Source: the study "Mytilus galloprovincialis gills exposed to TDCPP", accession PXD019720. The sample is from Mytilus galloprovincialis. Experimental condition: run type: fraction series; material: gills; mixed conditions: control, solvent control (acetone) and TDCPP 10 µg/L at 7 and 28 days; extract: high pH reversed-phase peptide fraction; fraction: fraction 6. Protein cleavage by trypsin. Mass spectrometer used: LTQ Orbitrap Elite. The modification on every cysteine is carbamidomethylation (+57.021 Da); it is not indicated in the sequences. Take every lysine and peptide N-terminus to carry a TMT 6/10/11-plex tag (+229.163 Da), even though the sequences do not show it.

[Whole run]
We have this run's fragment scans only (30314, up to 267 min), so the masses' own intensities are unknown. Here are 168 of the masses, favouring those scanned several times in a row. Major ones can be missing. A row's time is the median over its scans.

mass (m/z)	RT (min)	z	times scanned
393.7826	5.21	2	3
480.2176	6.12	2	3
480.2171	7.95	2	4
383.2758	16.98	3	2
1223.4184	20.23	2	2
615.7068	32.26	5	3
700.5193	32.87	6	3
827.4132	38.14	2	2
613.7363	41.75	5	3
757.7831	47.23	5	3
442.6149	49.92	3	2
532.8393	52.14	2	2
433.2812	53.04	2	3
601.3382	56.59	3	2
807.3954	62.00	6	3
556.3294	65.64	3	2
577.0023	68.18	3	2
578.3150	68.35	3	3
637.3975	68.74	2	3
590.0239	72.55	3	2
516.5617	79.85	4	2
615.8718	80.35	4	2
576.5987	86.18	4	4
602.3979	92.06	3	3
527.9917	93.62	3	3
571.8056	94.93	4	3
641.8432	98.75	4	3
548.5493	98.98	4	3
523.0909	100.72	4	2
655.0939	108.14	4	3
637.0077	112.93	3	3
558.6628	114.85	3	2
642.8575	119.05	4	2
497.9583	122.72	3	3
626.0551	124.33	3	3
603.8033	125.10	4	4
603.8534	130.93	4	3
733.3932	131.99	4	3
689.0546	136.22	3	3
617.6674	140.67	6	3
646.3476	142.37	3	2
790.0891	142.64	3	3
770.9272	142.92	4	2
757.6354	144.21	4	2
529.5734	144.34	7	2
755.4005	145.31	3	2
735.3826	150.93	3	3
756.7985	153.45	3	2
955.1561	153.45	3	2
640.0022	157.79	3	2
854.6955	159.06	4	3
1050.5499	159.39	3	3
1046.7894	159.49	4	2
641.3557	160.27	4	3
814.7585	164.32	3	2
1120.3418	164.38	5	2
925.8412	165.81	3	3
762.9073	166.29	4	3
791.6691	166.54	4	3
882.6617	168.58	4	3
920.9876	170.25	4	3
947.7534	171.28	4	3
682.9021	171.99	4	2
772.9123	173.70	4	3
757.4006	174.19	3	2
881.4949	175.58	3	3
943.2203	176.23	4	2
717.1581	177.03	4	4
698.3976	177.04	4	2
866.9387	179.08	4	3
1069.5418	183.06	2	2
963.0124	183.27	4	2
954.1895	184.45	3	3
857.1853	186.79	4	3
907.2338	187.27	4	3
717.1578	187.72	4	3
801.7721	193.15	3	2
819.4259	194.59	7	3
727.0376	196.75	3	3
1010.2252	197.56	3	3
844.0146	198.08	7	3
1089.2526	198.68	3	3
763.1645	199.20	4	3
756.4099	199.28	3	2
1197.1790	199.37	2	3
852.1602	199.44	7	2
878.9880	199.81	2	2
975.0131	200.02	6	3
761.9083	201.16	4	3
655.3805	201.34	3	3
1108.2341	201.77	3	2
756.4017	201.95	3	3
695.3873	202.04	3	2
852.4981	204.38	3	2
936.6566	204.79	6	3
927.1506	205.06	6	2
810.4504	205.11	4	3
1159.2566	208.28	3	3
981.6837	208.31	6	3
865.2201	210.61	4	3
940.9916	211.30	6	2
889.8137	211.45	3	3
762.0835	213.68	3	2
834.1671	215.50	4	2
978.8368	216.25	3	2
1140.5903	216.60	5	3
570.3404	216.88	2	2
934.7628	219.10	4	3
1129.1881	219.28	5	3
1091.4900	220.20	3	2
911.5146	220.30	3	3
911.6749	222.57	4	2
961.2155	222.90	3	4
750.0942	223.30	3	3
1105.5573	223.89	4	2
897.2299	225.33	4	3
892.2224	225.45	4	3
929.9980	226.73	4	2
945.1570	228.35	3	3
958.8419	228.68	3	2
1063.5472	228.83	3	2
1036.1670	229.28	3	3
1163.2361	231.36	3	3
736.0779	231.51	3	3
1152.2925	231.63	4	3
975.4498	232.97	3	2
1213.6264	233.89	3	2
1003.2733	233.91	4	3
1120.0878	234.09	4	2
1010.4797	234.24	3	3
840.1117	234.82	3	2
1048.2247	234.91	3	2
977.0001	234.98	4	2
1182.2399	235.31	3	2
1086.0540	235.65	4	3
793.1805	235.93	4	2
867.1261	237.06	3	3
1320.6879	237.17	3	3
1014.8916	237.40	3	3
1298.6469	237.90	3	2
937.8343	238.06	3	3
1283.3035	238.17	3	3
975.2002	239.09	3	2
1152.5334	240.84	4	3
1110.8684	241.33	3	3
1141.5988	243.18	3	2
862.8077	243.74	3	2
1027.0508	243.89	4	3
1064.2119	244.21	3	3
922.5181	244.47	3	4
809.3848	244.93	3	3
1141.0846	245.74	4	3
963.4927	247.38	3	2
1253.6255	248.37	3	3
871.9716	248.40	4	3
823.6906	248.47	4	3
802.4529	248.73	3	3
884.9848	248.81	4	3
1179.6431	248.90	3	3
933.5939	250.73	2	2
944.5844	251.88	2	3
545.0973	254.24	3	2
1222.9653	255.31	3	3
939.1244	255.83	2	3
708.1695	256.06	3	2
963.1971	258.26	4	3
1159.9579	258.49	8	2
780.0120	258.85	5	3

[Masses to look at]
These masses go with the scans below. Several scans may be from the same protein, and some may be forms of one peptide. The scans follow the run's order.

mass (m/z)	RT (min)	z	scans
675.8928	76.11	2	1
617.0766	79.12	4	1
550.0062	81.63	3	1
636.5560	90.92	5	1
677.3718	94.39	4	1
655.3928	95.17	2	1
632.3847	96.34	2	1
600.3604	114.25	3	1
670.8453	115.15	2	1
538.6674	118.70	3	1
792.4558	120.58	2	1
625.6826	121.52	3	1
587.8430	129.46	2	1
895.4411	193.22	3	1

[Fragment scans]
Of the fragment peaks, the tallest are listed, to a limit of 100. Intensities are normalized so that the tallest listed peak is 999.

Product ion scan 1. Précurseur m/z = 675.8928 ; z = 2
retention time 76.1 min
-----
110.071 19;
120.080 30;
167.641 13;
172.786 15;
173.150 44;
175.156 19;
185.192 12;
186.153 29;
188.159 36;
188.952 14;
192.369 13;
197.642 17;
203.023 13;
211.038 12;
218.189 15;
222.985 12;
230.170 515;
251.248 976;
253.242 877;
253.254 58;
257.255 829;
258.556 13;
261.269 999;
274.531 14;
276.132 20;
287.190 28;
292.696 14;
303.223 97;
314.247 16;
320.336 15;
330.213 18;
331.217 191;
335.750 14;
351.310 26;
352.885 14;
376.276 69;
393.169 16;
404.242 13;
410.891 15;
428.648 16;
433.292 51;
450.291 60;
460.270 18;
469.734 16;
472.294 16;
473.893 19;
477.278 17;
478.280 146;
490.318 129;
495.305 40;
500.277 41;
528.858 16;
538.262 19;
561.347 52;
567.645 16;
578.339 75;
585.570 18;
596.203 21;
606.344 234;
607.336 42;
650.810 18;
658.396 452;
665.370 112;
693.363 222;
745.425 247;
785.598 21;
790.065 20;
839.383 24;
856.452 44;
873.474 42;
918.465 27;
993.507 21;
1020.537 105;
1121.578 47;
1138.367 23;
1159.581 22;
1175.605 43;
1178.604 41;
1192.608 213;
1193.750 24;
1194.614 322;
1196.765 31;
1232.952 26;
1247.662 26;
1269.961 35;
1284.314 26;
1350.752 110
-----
Peaks accounted for:
imm. F 120.080
a1 303.223
b1 331.217
y1 376.276
y2 433.292
a2 450.291
b2-H2O 460.270
b2 478.280
y3 490.318
y4 561.347
a3 578.339
b3 606.344
y5 658.396
a4 665.370
b4 693.363
y6 745.425
y7-NH3 856.452
y7 873.474
b7 918.465
y8 1020.537
parent 1350.752
Rank 1: TFQSPAGGK
Certainty: confident

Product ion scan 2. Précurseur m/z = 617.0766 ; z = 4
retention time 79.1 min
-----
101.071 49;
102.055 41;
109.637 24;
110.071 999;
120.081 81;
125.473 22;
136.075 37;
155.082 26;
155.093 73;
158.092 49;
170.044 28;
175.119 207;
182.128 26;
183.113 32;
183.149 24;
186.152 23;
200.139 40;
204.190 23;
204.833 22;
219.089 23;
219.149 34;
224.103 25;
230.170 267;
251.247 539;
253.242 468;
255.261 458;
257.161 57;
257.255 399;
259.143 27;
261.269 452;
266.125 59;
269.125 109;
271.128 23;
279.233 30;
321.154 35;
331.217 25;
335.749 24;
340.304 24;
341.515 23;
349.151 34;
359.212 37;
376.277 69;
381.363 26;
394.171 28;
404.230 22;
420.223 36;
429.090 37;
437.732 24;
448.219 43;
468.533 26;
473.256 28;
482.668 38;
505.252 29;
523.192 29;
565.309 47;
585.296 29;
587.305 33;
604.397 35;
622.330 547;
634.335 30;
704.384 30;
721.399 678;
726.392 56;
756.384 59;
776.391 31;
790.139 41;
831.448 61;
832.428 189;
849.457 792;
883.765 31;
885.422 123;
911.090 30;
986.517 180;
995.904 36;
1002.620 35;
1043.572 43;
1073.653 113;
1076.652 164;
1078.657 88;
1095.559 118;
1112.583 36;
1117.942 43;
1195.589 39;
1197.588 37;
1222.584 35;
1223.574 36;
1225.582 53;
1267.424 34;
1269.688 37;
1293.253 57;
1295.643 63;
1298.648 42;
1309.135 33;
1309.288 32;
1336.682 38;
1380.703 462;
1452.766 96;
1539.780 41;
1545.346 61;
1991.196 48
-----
Peaks accounted for:
imm. Q 101.071
imm. E 102.055
imm. H 110.071
imm. F 120.081
internal PG 155.082
y1-NH3 158.092
y1 175.119
tag ion 230.170
y2-NH3 257.161
internal HQ 266.125
internal PGN 269.125
a1 331.217
internal GSGF 349.151
b1 359.212
y3-NH3 404.230
b2 473.256
internal PGNVH 505.252
y5 565.309
y6 622.330
b16+++ 634.335
y7 721.399
b5-NH3 756.384
y8-H2O 831.448
y8-NH3 832.428
y8 849.457
b6-NH3 885.422
y9 986.517
b8-NH3 1095.559
b8 1112.583
y13-NH3 1336.682
b11 1380.703
Rank 1: ENSGREPLPGNVHQVGSGFVR
Certainty: confident

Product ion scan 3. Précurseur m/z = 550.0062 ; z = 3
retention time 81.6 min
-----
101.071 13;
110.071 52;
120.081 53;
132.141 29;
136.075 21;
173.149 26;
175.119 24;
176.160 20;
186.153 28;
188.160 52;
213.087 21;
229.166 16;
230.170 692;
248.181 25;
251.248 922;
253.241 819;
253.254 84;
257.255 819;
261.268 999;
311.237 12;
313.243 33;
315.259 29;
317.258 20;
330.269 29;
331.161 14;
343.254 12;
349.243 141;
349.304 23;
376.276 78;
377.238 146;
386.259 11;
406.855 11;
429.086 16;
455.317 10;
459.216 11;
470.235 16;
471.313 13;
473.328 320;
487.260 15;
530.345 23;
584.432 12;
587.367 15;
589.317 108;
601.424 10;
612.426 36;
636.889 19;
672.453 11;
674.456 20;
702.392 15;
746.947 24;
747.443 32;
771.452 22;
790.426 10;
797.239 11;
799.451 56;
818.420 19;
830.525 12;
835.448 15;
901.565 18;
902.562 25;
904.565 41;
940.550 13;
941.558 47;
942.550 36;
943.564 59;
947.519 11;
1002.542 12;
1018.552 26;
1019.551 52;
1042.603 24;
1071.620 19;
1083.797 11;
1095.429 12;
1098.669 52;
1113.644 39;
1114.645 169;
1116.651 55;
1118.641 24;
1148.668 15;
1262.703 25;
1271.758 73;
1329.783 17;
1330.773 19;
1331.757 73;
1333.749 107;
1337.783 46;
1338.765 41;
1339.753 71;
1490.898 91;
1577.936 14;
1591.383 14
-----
Peaks accounted for:
imm. Q 101.071
imm. F 120.081
tag ion 230.170
a1 349.243
y1 376.276
b1 377.238
y2-H2O 455.317
y4-NH3++ 471.313
y2 473.328
y5++ 530.345
b3 589.317
a5 790.426
b5 818.420
y7 1271.758
Rank 1: FPDTQKPK
Certainty: probable

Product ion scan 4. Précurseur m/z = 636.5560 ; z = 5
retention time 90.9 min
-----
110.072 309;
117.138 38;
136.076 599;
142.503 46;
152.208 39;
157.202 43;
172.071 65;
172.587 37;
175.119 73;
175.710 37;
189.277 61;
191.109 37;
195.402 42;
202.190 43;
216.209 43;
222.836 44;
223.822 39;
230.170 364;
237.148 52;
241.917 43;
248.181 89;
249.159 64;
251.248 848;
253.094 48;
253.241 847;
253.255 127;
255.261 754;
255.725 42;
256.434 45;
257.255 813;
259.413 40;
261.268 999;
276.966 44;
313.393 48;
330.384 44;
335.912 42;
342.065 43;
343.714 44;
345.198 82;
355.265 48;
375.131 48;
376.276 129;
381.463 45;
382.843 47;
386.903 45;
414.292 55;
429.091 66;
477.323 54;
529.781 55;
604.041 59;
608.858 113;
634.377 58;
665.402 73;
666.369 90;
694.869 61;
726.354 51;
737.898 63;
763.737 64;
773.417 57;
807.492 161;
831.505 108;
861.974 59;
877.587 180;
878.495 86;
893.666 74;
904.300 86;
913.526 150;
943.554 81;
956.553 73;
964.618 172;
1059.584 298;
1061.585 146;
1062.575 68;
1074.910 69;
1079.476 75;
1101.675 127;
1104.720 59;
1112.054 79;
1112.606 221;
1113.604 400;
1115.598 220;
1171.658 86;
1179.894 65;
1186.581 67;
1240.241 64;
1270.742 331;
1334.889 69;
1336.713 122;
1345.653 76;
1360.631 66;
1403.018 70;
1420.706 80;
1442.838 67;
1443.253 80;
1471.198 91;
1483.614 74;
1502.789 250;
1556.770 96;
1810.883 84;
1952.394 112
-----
Peaks accounted for:
imm. H 110.072
imm. Y 136.076
tag ion 230.170
b1 345.198
y1 376.276
b7++ 608.858
y8++ 665.402
b8++ 666.369
b9++ 694.869
y4 877.587
b5-H2O 956.553
y5 964.618
y6 1101.675
b10 1502.789
b11-NH3 1556.770
Rank 1: DKQGSELDGNALYLDHSGSKK
Certainty: confident

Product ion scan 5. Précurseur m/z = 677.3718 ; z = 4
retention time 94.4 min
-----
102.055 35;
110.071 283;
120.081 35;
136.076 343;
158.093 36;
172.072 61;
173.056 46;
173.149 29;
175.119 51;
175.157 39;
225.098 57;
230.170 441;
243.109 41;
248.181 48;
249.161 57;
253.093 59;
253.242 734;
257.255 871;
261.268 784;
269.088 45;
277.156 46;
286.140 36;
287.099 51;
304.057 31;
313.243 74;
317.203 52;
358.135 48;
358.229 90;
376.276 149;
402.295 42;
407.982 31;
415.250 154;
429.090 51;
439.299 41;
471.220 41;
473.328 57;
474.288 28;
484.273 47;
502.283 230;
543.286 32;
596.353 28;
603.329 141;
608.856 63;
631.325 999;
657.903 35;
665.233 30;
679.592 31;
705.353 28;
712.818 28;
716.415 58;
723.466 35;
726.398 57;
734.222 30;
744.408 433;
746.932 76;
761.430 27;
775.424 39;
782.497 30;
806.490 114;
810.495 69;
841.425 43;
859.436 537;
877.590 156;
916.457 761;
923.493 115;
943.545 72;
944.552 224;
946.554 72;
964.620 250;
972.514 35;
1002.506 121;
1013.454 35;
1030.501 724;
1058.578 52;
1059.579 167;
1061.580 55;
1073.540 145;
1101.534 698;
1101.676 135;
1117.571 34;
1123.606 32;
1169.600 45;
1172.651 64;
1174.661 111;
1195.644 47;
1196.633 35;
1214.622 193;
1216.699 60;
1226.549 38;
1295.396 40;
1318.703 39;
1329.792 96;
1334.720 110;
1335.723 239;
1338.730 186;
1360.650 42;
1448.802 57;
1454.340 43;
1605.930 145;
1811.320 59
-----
Against scan 4, this peptide measures about 472.29 Da lighter. Shared peaks include scan 4's y1, y4, y5 and y6. Shifted by that mass: that scan's b10 to 1030.501 (b8 here).
Peaks accounted for:
imm. E 102.055
imm. H 110.071
imm. Y 136.076
internal GN 172.072
internal DG 173.056
internal HS 225.098
tag ion 230.170
internal GNA 243.109
internal LY-CO 249.161
internal DH 253.093
internal LY 277.156
internal LDG 286.140
internal DGN 287.099
internal DGNA 358.135
b1 358.229
y1 376.276
b2 415.250
y4++ 439.299
a3 474.288
b3-H2O 484.273
b3 502.283
a4 603.329
y7++ 608.856
b4 631.325
a5 716.415
b5-H2O 726.398
b5 744.408
y9++ 746.932
b6-H2O 841.425
b6 859.436
y4 877.590
b7 916.457
y5 964.620
a8 1002.506
b8 1030.501
a9 1073.540
b9 1101.534
y6 1101.676
b10 1214.622
y7 1216.699
y8 1329.792
b11-NH3 1360.650
y10 1605.930
Rank 1: QGSELDGNALYLDHSGSKK
Certainty: confident

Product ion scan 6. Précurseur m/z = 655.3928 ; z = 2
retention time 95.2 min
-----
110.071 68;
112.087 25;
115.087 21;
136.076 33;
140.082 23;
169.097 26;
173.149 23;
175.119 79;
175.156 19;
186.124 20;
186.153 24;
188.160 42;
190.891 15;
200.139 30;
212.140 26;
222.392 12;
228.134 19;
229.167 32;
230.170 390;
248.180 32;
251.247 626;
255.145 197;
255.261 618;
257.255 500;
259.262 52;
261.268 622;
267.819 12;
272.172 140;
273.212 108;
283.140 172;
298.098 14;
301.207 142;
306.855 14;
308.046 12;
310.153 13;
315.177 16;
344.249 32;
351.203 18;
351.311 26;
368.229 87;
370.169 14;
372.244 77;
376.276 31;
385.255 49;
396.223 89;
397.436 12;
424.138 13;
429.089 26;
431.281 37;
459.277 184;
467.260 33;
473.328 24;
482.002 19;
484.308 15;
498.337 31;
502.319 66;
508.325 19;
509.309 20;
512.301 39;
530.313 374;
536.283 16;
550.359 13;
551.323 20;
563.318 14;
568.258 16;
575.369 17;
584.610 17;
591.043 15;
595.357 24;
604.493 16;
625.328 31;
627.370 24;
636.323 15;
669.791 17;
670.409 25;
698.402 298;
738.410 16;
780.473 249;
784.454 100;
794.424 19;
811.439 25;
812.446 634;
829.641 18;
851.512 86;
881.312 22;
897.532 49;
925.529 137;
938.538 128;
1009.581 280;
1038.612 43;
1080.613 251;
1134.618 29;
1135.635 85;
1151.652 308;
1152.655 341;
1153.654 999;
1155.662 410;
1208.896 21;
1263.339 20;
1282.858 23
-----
Peaks accounted for:
imm. R-NH3 112.087
y1 175.119
tag ion 230.170
y2-NH3 255.145
y2 272.172
a1 273.212
internal PAN 283.140
b1 301.207
a2 344.249
y3-NH3 368.229
b2 372.244
y3 385.255
internal PANI 396.223
a3 431.281
b3 459.277
y4 498.337
a4 502.319
internal PANIL 509.309
b4-H2O 512.301
b4 530.313
y5-NH3 595.357
b5 627.370
a6 670.409
b6 698.402
y7 780.473
a7 784.454
b7 812.446
y8 851.512
a8 897.532
b8 925.529
y9 938.538
y10 1009.581
b9 1038.612
Rank 1: AASAPANILPR
Certainty: confident

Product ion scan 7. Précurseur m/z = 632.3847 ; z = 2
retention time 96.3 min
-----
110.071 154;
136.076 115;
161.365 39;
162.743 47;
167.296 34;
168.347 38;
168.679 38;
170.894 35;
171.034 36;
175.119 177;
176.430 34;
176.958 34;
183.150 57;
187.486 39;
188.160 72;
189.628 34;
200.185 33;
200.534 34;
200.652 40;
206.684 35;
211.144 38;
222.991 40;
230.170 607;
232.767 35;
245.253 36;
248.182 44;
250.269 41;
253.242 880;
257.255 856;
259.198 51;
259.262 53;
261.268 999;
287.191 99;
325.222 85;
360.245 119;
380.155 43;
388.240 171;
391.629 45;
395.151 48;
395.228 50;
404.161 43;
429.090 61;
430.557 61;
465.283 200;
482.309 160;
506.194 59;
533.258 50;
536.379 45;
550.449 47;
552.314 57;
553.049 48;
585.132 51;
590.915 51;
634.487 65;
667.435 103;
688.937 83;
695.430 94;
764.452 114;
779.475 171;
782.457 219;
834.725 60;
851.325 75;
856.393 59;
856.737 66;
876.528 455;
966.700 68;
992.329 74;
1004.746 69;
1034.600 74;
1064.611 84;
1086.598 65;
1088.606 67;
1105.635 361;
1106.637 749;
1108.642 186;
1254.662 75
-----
Peaks accounted for:
y1 175.119
tag ion 230.170
a1 259.198
b1 287.191
a2 360.245
b2 388.240
internal PPIS 395.228
y4-NH3 465.283
y4 482.309
y5-NH3 552.314
a5 667.435
b5 695.430
b6-H2O 764.452
y7 779.475
b6 782.457
y8 876.528
Rank 1: GTPPISPPLR
Certainty: confident

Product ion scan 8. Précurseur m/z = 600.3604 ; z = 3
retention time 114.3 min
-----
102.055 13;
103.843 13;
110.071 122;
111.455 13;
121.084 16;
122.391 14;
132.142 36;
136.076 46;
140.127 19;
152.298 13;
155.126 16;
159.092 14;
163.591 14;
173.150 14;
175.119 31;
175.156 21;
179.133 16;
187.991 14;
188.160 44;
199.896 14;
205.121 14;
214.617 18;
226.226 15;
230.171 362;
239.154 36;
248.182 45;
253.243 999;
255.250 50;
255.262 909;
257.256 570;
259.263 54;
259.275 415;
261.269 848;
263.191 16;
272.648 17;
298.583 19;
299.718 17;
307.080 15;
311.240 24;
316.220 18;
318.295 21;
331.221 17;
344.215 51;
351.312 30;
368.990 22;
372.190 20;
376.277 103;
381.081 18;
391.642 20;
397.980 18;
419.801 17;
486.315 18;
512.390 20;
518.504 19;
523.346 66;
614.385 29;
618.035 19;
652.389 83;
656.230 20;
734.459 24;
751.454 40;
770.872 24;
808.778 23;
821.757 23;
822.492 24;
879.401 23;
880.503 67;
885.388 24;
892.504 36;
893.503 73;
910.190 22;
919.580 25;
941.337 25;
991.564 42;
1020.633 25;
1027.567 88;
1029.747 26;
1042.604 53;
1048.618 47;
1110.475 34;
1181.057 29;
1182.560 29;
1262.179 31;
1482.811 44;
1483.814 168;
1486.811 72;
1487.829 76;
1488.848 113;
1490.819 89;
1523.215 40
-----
Peaks accounted for:
imm. E 102.055
tag ion 230.171
a1 316.220
b1 344.215
y1 376.277
y2 523.346
y3 652.389
y4 751.454
y5 880.503
b4 919.580
a5 1020.633
y6 1027.567
b5 1048.618
Rank 1: NAKFEVEFK
Certainty: probable

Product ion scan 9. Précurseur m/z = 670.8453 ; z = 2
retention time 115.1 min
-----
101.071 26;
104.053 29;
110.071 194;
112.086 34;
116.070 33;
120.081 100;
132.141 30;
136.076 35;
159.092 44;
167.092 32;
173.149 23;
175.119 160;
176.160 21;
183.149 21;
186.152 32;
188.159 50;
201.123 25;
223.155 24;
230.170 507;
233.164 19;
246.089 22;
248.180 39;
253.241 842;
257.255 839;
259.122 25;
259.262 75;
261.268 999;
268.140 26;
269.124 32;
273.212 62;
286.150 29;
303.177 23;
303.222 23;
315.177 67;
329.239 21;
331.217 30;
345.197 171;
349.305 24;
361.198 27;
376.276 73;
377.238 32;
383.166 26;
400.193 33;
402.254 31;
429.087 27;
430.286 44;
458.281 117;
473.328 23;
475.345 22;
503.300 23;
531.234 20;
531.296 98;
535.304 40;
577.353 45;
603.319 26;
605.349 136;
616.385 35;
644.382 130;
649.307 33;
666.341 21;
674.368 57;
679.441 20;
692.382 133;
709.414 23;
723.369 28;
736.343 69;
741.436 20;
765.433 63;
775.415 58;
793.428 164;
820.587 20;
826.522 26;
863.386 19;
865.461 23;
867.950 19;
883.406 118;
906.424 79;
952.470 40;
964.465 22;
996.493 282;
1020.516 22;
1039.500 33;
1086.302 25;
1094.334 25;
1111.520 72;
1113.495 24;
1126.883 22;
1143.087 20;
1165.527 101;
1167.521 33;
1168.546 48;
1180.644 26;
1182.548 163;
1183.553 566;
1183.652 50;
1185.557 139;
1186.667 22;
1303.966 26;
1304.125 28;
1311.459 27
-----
Peaks accounted for:
imm. Q 101.071
imm. M 104.053
imm. R-NH3 112.086
imm. F 120.081
y1 175.119
tag ion 230.170
y2-NH3 286.150
y2 303.177
b1 345.197
y3-NH3 400.193
a2 430.286
b2 458.281
y4-NH3 531.234
a3 577.353
b3 605.349
y5 649.307
b4-H2O 674.368
b4 692.382
y6 736.343
a5 765.433
b5-H2O 775.415
b5 793.428
y7 883.406
y8 996.493
Rank 1: DLFSTMNQR
Certainty: confident

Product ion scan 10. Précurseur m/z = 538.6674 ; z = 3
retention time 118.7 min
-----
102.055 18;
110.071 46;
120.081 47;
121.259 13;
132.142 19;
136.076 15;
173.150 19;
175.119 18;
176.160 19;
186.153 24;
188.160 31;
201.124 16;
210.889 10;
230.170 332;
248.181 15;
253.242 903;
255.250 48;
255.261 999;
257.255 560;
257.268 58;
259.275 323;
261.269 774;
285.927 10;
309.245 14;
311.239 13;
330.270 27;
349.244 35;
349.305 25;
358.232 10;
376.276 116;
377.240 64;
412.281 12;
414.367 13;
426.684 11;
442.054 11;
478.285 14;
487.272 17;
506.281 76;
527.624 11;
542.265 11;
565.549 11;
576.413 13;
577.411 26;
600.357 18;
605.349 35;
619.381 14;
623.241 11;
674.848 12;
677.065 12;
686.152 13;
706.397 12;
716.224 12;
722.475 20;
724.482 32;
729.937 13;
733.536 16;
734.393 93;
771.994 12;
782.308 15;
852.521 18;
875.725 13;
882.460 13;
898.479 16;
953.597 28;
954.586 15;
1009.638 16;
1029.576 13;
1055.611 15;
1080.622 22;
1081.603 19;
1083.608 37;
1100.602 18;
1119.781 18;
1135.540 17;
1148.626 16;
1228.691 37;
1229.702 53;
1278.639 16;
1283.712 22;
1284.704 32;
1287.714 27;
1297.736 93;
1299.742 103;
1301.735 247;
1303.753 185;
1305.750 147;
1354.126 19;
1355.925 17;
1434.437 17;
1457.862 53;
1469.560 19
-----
Peaks accounted for:
imm. E 102.055
imm. F 120.081
tag ion 230.170
a1 349.244
y1 376.276
b1 377.240
a2 478.285
b2 506.281
b3 605.349
y6++ 619.381
a4 706.397
y2 733.536
b4 734.393
y4 1009.638
Rank 1: FEVEFKK
Certainty: probable

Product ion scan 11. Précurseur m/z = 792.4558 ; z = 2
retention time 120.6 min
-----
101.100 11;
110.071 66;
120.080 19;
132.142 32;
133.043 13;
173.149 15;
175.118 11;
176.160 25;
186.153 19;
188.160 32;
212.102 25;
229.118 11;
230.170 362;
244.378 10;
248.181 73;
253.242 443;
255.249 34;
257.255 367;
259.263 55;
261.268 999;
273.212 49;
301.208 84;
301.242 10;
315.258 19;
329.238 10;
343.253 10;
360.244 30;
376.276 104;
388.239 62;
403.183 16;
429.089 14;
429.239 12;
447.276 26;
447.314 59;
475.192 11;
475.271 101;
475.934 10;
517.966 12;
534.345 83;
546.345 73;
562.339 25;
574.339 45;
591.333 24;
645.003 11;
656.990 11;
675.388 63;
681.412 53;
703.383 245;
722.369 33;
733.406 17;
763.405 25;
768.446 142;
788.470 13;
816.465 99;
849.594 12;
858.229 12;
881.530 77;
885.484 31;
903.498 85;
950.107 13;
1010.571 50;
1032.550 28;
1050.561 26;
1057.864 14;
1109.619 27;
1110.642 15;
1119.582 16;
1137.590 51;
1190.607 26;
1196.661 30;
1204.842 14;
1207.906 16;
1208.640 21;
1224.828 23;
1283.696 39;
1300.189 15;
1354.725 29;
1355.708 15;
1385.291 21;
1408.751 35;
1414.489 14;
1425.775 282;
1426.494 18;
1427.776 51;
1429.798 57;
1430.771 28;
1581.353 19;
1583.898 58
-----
Peaks accounted for:
imm. F 120.080
tag ion 230.170
a1 273.212
b1 301.208
a2 360.244
y1 376.276
b2 388.239
internal SSVE 403.183
a3 447.276
y2 447.314
b3 475.271
y3 534.345
a4 546.345
b4 574.339
a5 675.388
y4 681.412
b5 703.383
y5 768.446
a6 788.470
b6 816.465
y6 881.530
b7-H2O 885.484
b7 903.498
y7 1010.571
b8-H2O 1032.550
b8 1050.561
b9-H2O 1119.582
b9 1137.590
y9 1196.661
b10 1208.640
y10 1283.696
parent 1583.898
Rank 1: ASSVEISFSAK
Certainty: confident

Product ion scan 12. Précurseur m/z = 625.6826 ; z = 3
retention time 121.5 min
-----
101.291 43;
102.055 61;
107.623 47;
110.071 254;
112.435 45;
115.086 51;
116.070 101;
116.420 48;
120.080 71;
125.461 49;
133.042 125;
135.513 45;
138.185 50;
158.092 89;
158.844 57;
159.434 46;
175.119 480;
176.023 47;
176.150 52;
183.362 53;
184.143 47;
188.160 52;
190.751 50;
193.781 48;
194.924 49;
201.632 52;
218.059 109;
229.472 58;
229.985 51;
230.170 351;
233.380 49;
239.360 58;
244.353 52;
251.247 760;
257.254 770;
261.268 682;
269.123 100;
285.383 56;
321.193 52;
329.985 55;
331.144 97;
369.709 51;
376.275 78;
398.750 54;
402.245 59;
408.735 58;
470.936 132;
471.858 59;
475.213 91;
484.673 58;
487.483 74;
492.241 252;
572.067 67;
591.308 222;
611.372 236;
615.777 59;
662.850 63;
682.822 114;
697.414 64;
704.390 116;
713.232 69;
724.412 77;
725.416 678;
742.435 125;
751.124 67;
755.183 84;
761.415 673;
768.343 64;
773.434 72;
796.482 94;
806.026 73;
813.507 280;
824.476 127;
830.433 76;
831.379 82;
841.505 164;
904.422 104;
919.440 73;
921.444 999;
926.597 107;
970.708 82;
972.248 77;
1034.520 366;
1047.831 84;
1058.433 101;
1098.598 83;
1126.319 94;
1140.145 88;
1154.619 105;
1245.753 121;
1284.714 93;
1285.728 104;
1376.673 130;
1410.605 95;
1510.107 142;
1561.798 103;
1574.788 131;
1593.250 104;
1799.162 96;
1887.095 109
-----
Peaks accounted for:
imm. E 102.055
imm. C(cam) 133.042
y1-NH3 158.092
y1 175.119
tag ion 230.170
internal LCG 331.144
y4-NH3 475.213
y4 492.241
y5 591.308
b3-NH3 611.372
y6 704.390
b4-NH3 725.416
b4 742.435
y7 761.415
a5 813.507
b5-NH3 824.476
b5 841.505
y8-NH3 904.422
y8 921.444
y9 1034.520
b8-NH3 1154.619
b9 1284.714
b9 isotope 1285.728
y12 1376.673
Rank 1: LRENVLCGLVSTER
Certainty: confident

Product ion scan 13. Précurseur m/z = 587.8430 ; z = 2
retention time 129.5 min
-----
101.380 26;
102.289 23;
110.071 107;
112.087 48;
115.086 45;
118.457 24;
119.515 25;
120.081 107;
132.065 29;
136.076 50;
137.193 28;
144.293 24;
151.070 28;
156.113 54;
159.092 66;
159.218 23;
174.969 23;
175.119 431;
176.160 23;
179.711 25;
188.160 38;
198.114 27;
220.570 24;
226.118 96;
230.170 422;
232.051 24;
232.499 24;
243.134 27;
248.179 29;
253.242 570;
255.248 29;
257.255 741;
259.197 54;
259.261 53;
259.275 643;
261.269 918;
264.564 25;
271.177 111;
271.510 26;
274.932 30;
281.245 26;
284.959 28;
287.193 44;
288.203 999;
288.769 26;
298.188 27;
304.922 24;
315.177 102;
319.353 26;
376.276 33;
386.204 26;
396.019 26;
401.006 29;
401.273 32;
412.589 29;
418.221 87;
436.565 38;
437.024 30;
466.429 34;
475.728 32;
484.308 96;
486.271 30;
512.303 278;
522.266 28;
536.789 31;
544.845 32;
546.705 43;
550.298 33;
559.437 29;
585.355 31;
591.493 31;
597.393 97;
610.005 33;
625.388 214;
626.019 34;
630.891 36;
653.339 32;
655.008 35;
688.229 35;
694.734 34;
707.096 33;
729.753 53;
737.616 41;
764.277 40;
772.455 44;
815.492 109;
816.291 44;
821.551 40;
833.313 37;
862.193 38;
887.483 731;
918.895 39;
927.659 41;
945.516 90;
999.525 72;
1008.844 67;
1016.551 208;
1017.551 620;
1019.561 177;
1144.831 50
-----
Peaks accounted for:
imm. R-NH3 112.087
imm. F 120.081
y1 175.119
tag ion 230.170
a1 259.197
y2-NH3 271.177
b1 287.193
y2 288.203
y3-NH3 386.204
a3 484.308
internal PQLF 486.271
b3 512.303
y4 550.298
a4 597.393
b4 625.388
b5 772.455
b6 887.483
Rank 1: GPQLFDLR
Certainty: probable

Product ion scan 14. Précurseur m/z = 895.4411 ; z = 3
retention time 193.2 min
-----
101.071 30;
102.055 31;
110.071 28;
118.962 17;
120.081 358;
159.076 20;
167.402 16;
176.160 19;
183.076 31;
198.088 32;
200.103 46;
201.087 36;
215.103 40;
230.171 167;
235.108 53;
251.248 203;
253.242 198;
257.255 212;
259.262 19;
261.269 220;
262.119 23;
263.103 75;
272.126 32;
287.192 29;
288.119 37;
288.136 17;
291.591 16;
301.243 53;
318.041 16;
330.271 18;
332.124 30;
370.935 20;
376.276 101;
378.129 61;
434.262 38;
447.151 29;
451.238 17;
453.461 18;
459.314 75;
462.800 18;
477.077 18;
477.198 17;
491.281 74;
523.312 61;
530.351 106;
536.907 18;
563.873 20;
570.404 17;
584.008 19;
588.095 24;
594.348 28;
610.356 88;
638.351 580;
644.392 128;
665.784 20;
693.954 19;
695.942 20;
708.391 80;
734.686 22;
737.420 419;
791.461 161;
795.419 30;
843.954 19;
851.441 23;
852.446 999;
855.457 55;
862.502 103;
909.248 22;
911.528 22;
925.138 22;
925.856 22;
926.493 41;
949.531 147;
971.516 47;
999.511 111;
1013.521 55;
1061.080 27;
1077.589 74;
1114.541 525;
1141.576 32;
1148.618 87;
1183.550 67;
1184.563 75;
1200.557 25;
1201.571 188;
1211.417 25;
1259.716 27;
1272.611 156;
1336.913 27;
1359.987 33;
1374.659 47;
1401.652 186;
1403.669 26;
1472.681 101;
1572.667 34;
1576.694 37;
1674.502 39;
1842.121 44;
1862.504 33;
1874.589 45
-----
Peaks accounted for:
imm. Q 101.071
imm. E 102.055
imm. F 120.081
internal SA 159.076
internal AE-H2O 183.076
internal AQ 200.103
internal AE 201.087
internal VD 215.103
tag ion 230.171
internal DF-CO 235.108
internal FN 262.119
internal DF 263.103
internal AEA 272.126
b1 287.192
internal SAE 288.119
y1 376.276
internal DFD 378.129
b2 434.262
y2-CH4SO 459.314
internal VDFD 477.198
b3 491.281
y2 523.312
y3-CH4SO 530.351
y3 594.348
a4 610.356
b4 638.351
y4-CH4SO 644.392
y4 708.391
b5 737.420
y5-CH4SO 791.461
b6 852.446
y5 855.457
y6-CH4SO 862.502
y6 926.493
y7-CH4SO 949.531
a7 971.516
b7 999.511
y7 1013.521
y8-CH4SO 1077.589
b8 1114.541
y8 1141.576
b9-H2O 1183.550
b9-H2O isotope 1184.563
b9 1201.571
b10 1272.611
b11 1401.652
b12 1472.681
Rank 1: GFGFVDFDSAEAAQSAFNAM(ox)K
Certainty: confident

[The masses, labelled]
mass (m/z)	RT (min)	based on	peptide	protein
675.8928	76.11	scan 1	TFQSPAGGK	Nucleolin (A0A8B6EPX2)
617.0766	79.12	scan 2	ENSGREPLPGNVHQVGSGFVR	Protein phosphatase 1 regulatory subunit 32 (A0A8B6DUH0)
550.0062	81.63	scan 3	FPDTQKPK	Nucleolin (A0A8B6EPX2)
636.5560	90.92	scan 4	DKQGSELDGNALYLDHSGSKK	Nucleolin (A0A8B6EPX2)
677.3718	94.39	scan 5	QGSELDGNALYLDHSGSKK	Nucleolin (A0A8B6EPX2)
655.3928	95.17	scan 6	AASAPANILPR	Protein phosphatase 1 regulatory subunit 32 (A0A8B6DUH0)
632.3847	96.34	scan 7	GTPPISPPLR	Amine oxidase (A0A8B6CEB9)
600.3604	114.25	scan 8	NAKFEVEFK	Uncharacterized protein (A0A8B6G9E9)
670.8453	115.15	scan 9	DLFSTMNQR	Amine oxidase (A0A8B6CEB9)
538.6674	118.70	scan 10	FEVEFKK	Uncharacterized protein (A0A8B6G9E9)
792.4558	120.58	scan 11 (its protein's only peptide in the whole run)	ASSVEISFSAK	MgC1q21 (rests on one peptide)
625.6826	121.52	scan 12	LRENVLCGLVSTER	Transcription elongation factor (A0A8B6FNQ5)
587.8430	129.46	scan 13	GPQLFDLR	Amine oxidase (A0A8B6CEB9)
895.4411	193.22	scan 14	GFGFVDFDSAEAAQSAFNAM(ox)K	Nucleolin (A0A8B6EPX2)

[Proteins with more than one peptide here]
- Scans 1, 3, 4, 5 and 14: 5 peptides of Nucleolin (MGAL_10B047439, A0A8B6EPX2). These scans cover residues 382-411 and 454-482 of its 569 residues.
- Scans 2 and 6: 2 peptides of Protein phosphatase 1 regulatory subunit 32 (MGAL_10B083336, A0A8B6DUH0). These scans cover residues 86-106 and 127-137 of its 458 residues.
- Scans 7, 9 and 13: 3 peptides of Amine oxidase (MGAL_10B022250, A0A8B6CEB9). These scans cover residues 308-326 and 361-368 of its 800 residues.
- Scans 8 and 10: 2 peptides of Uncharacterized protein (MGAL_10B077548, A0A8B6G9E9). These scans cover residues 37-46 of its 122 residues.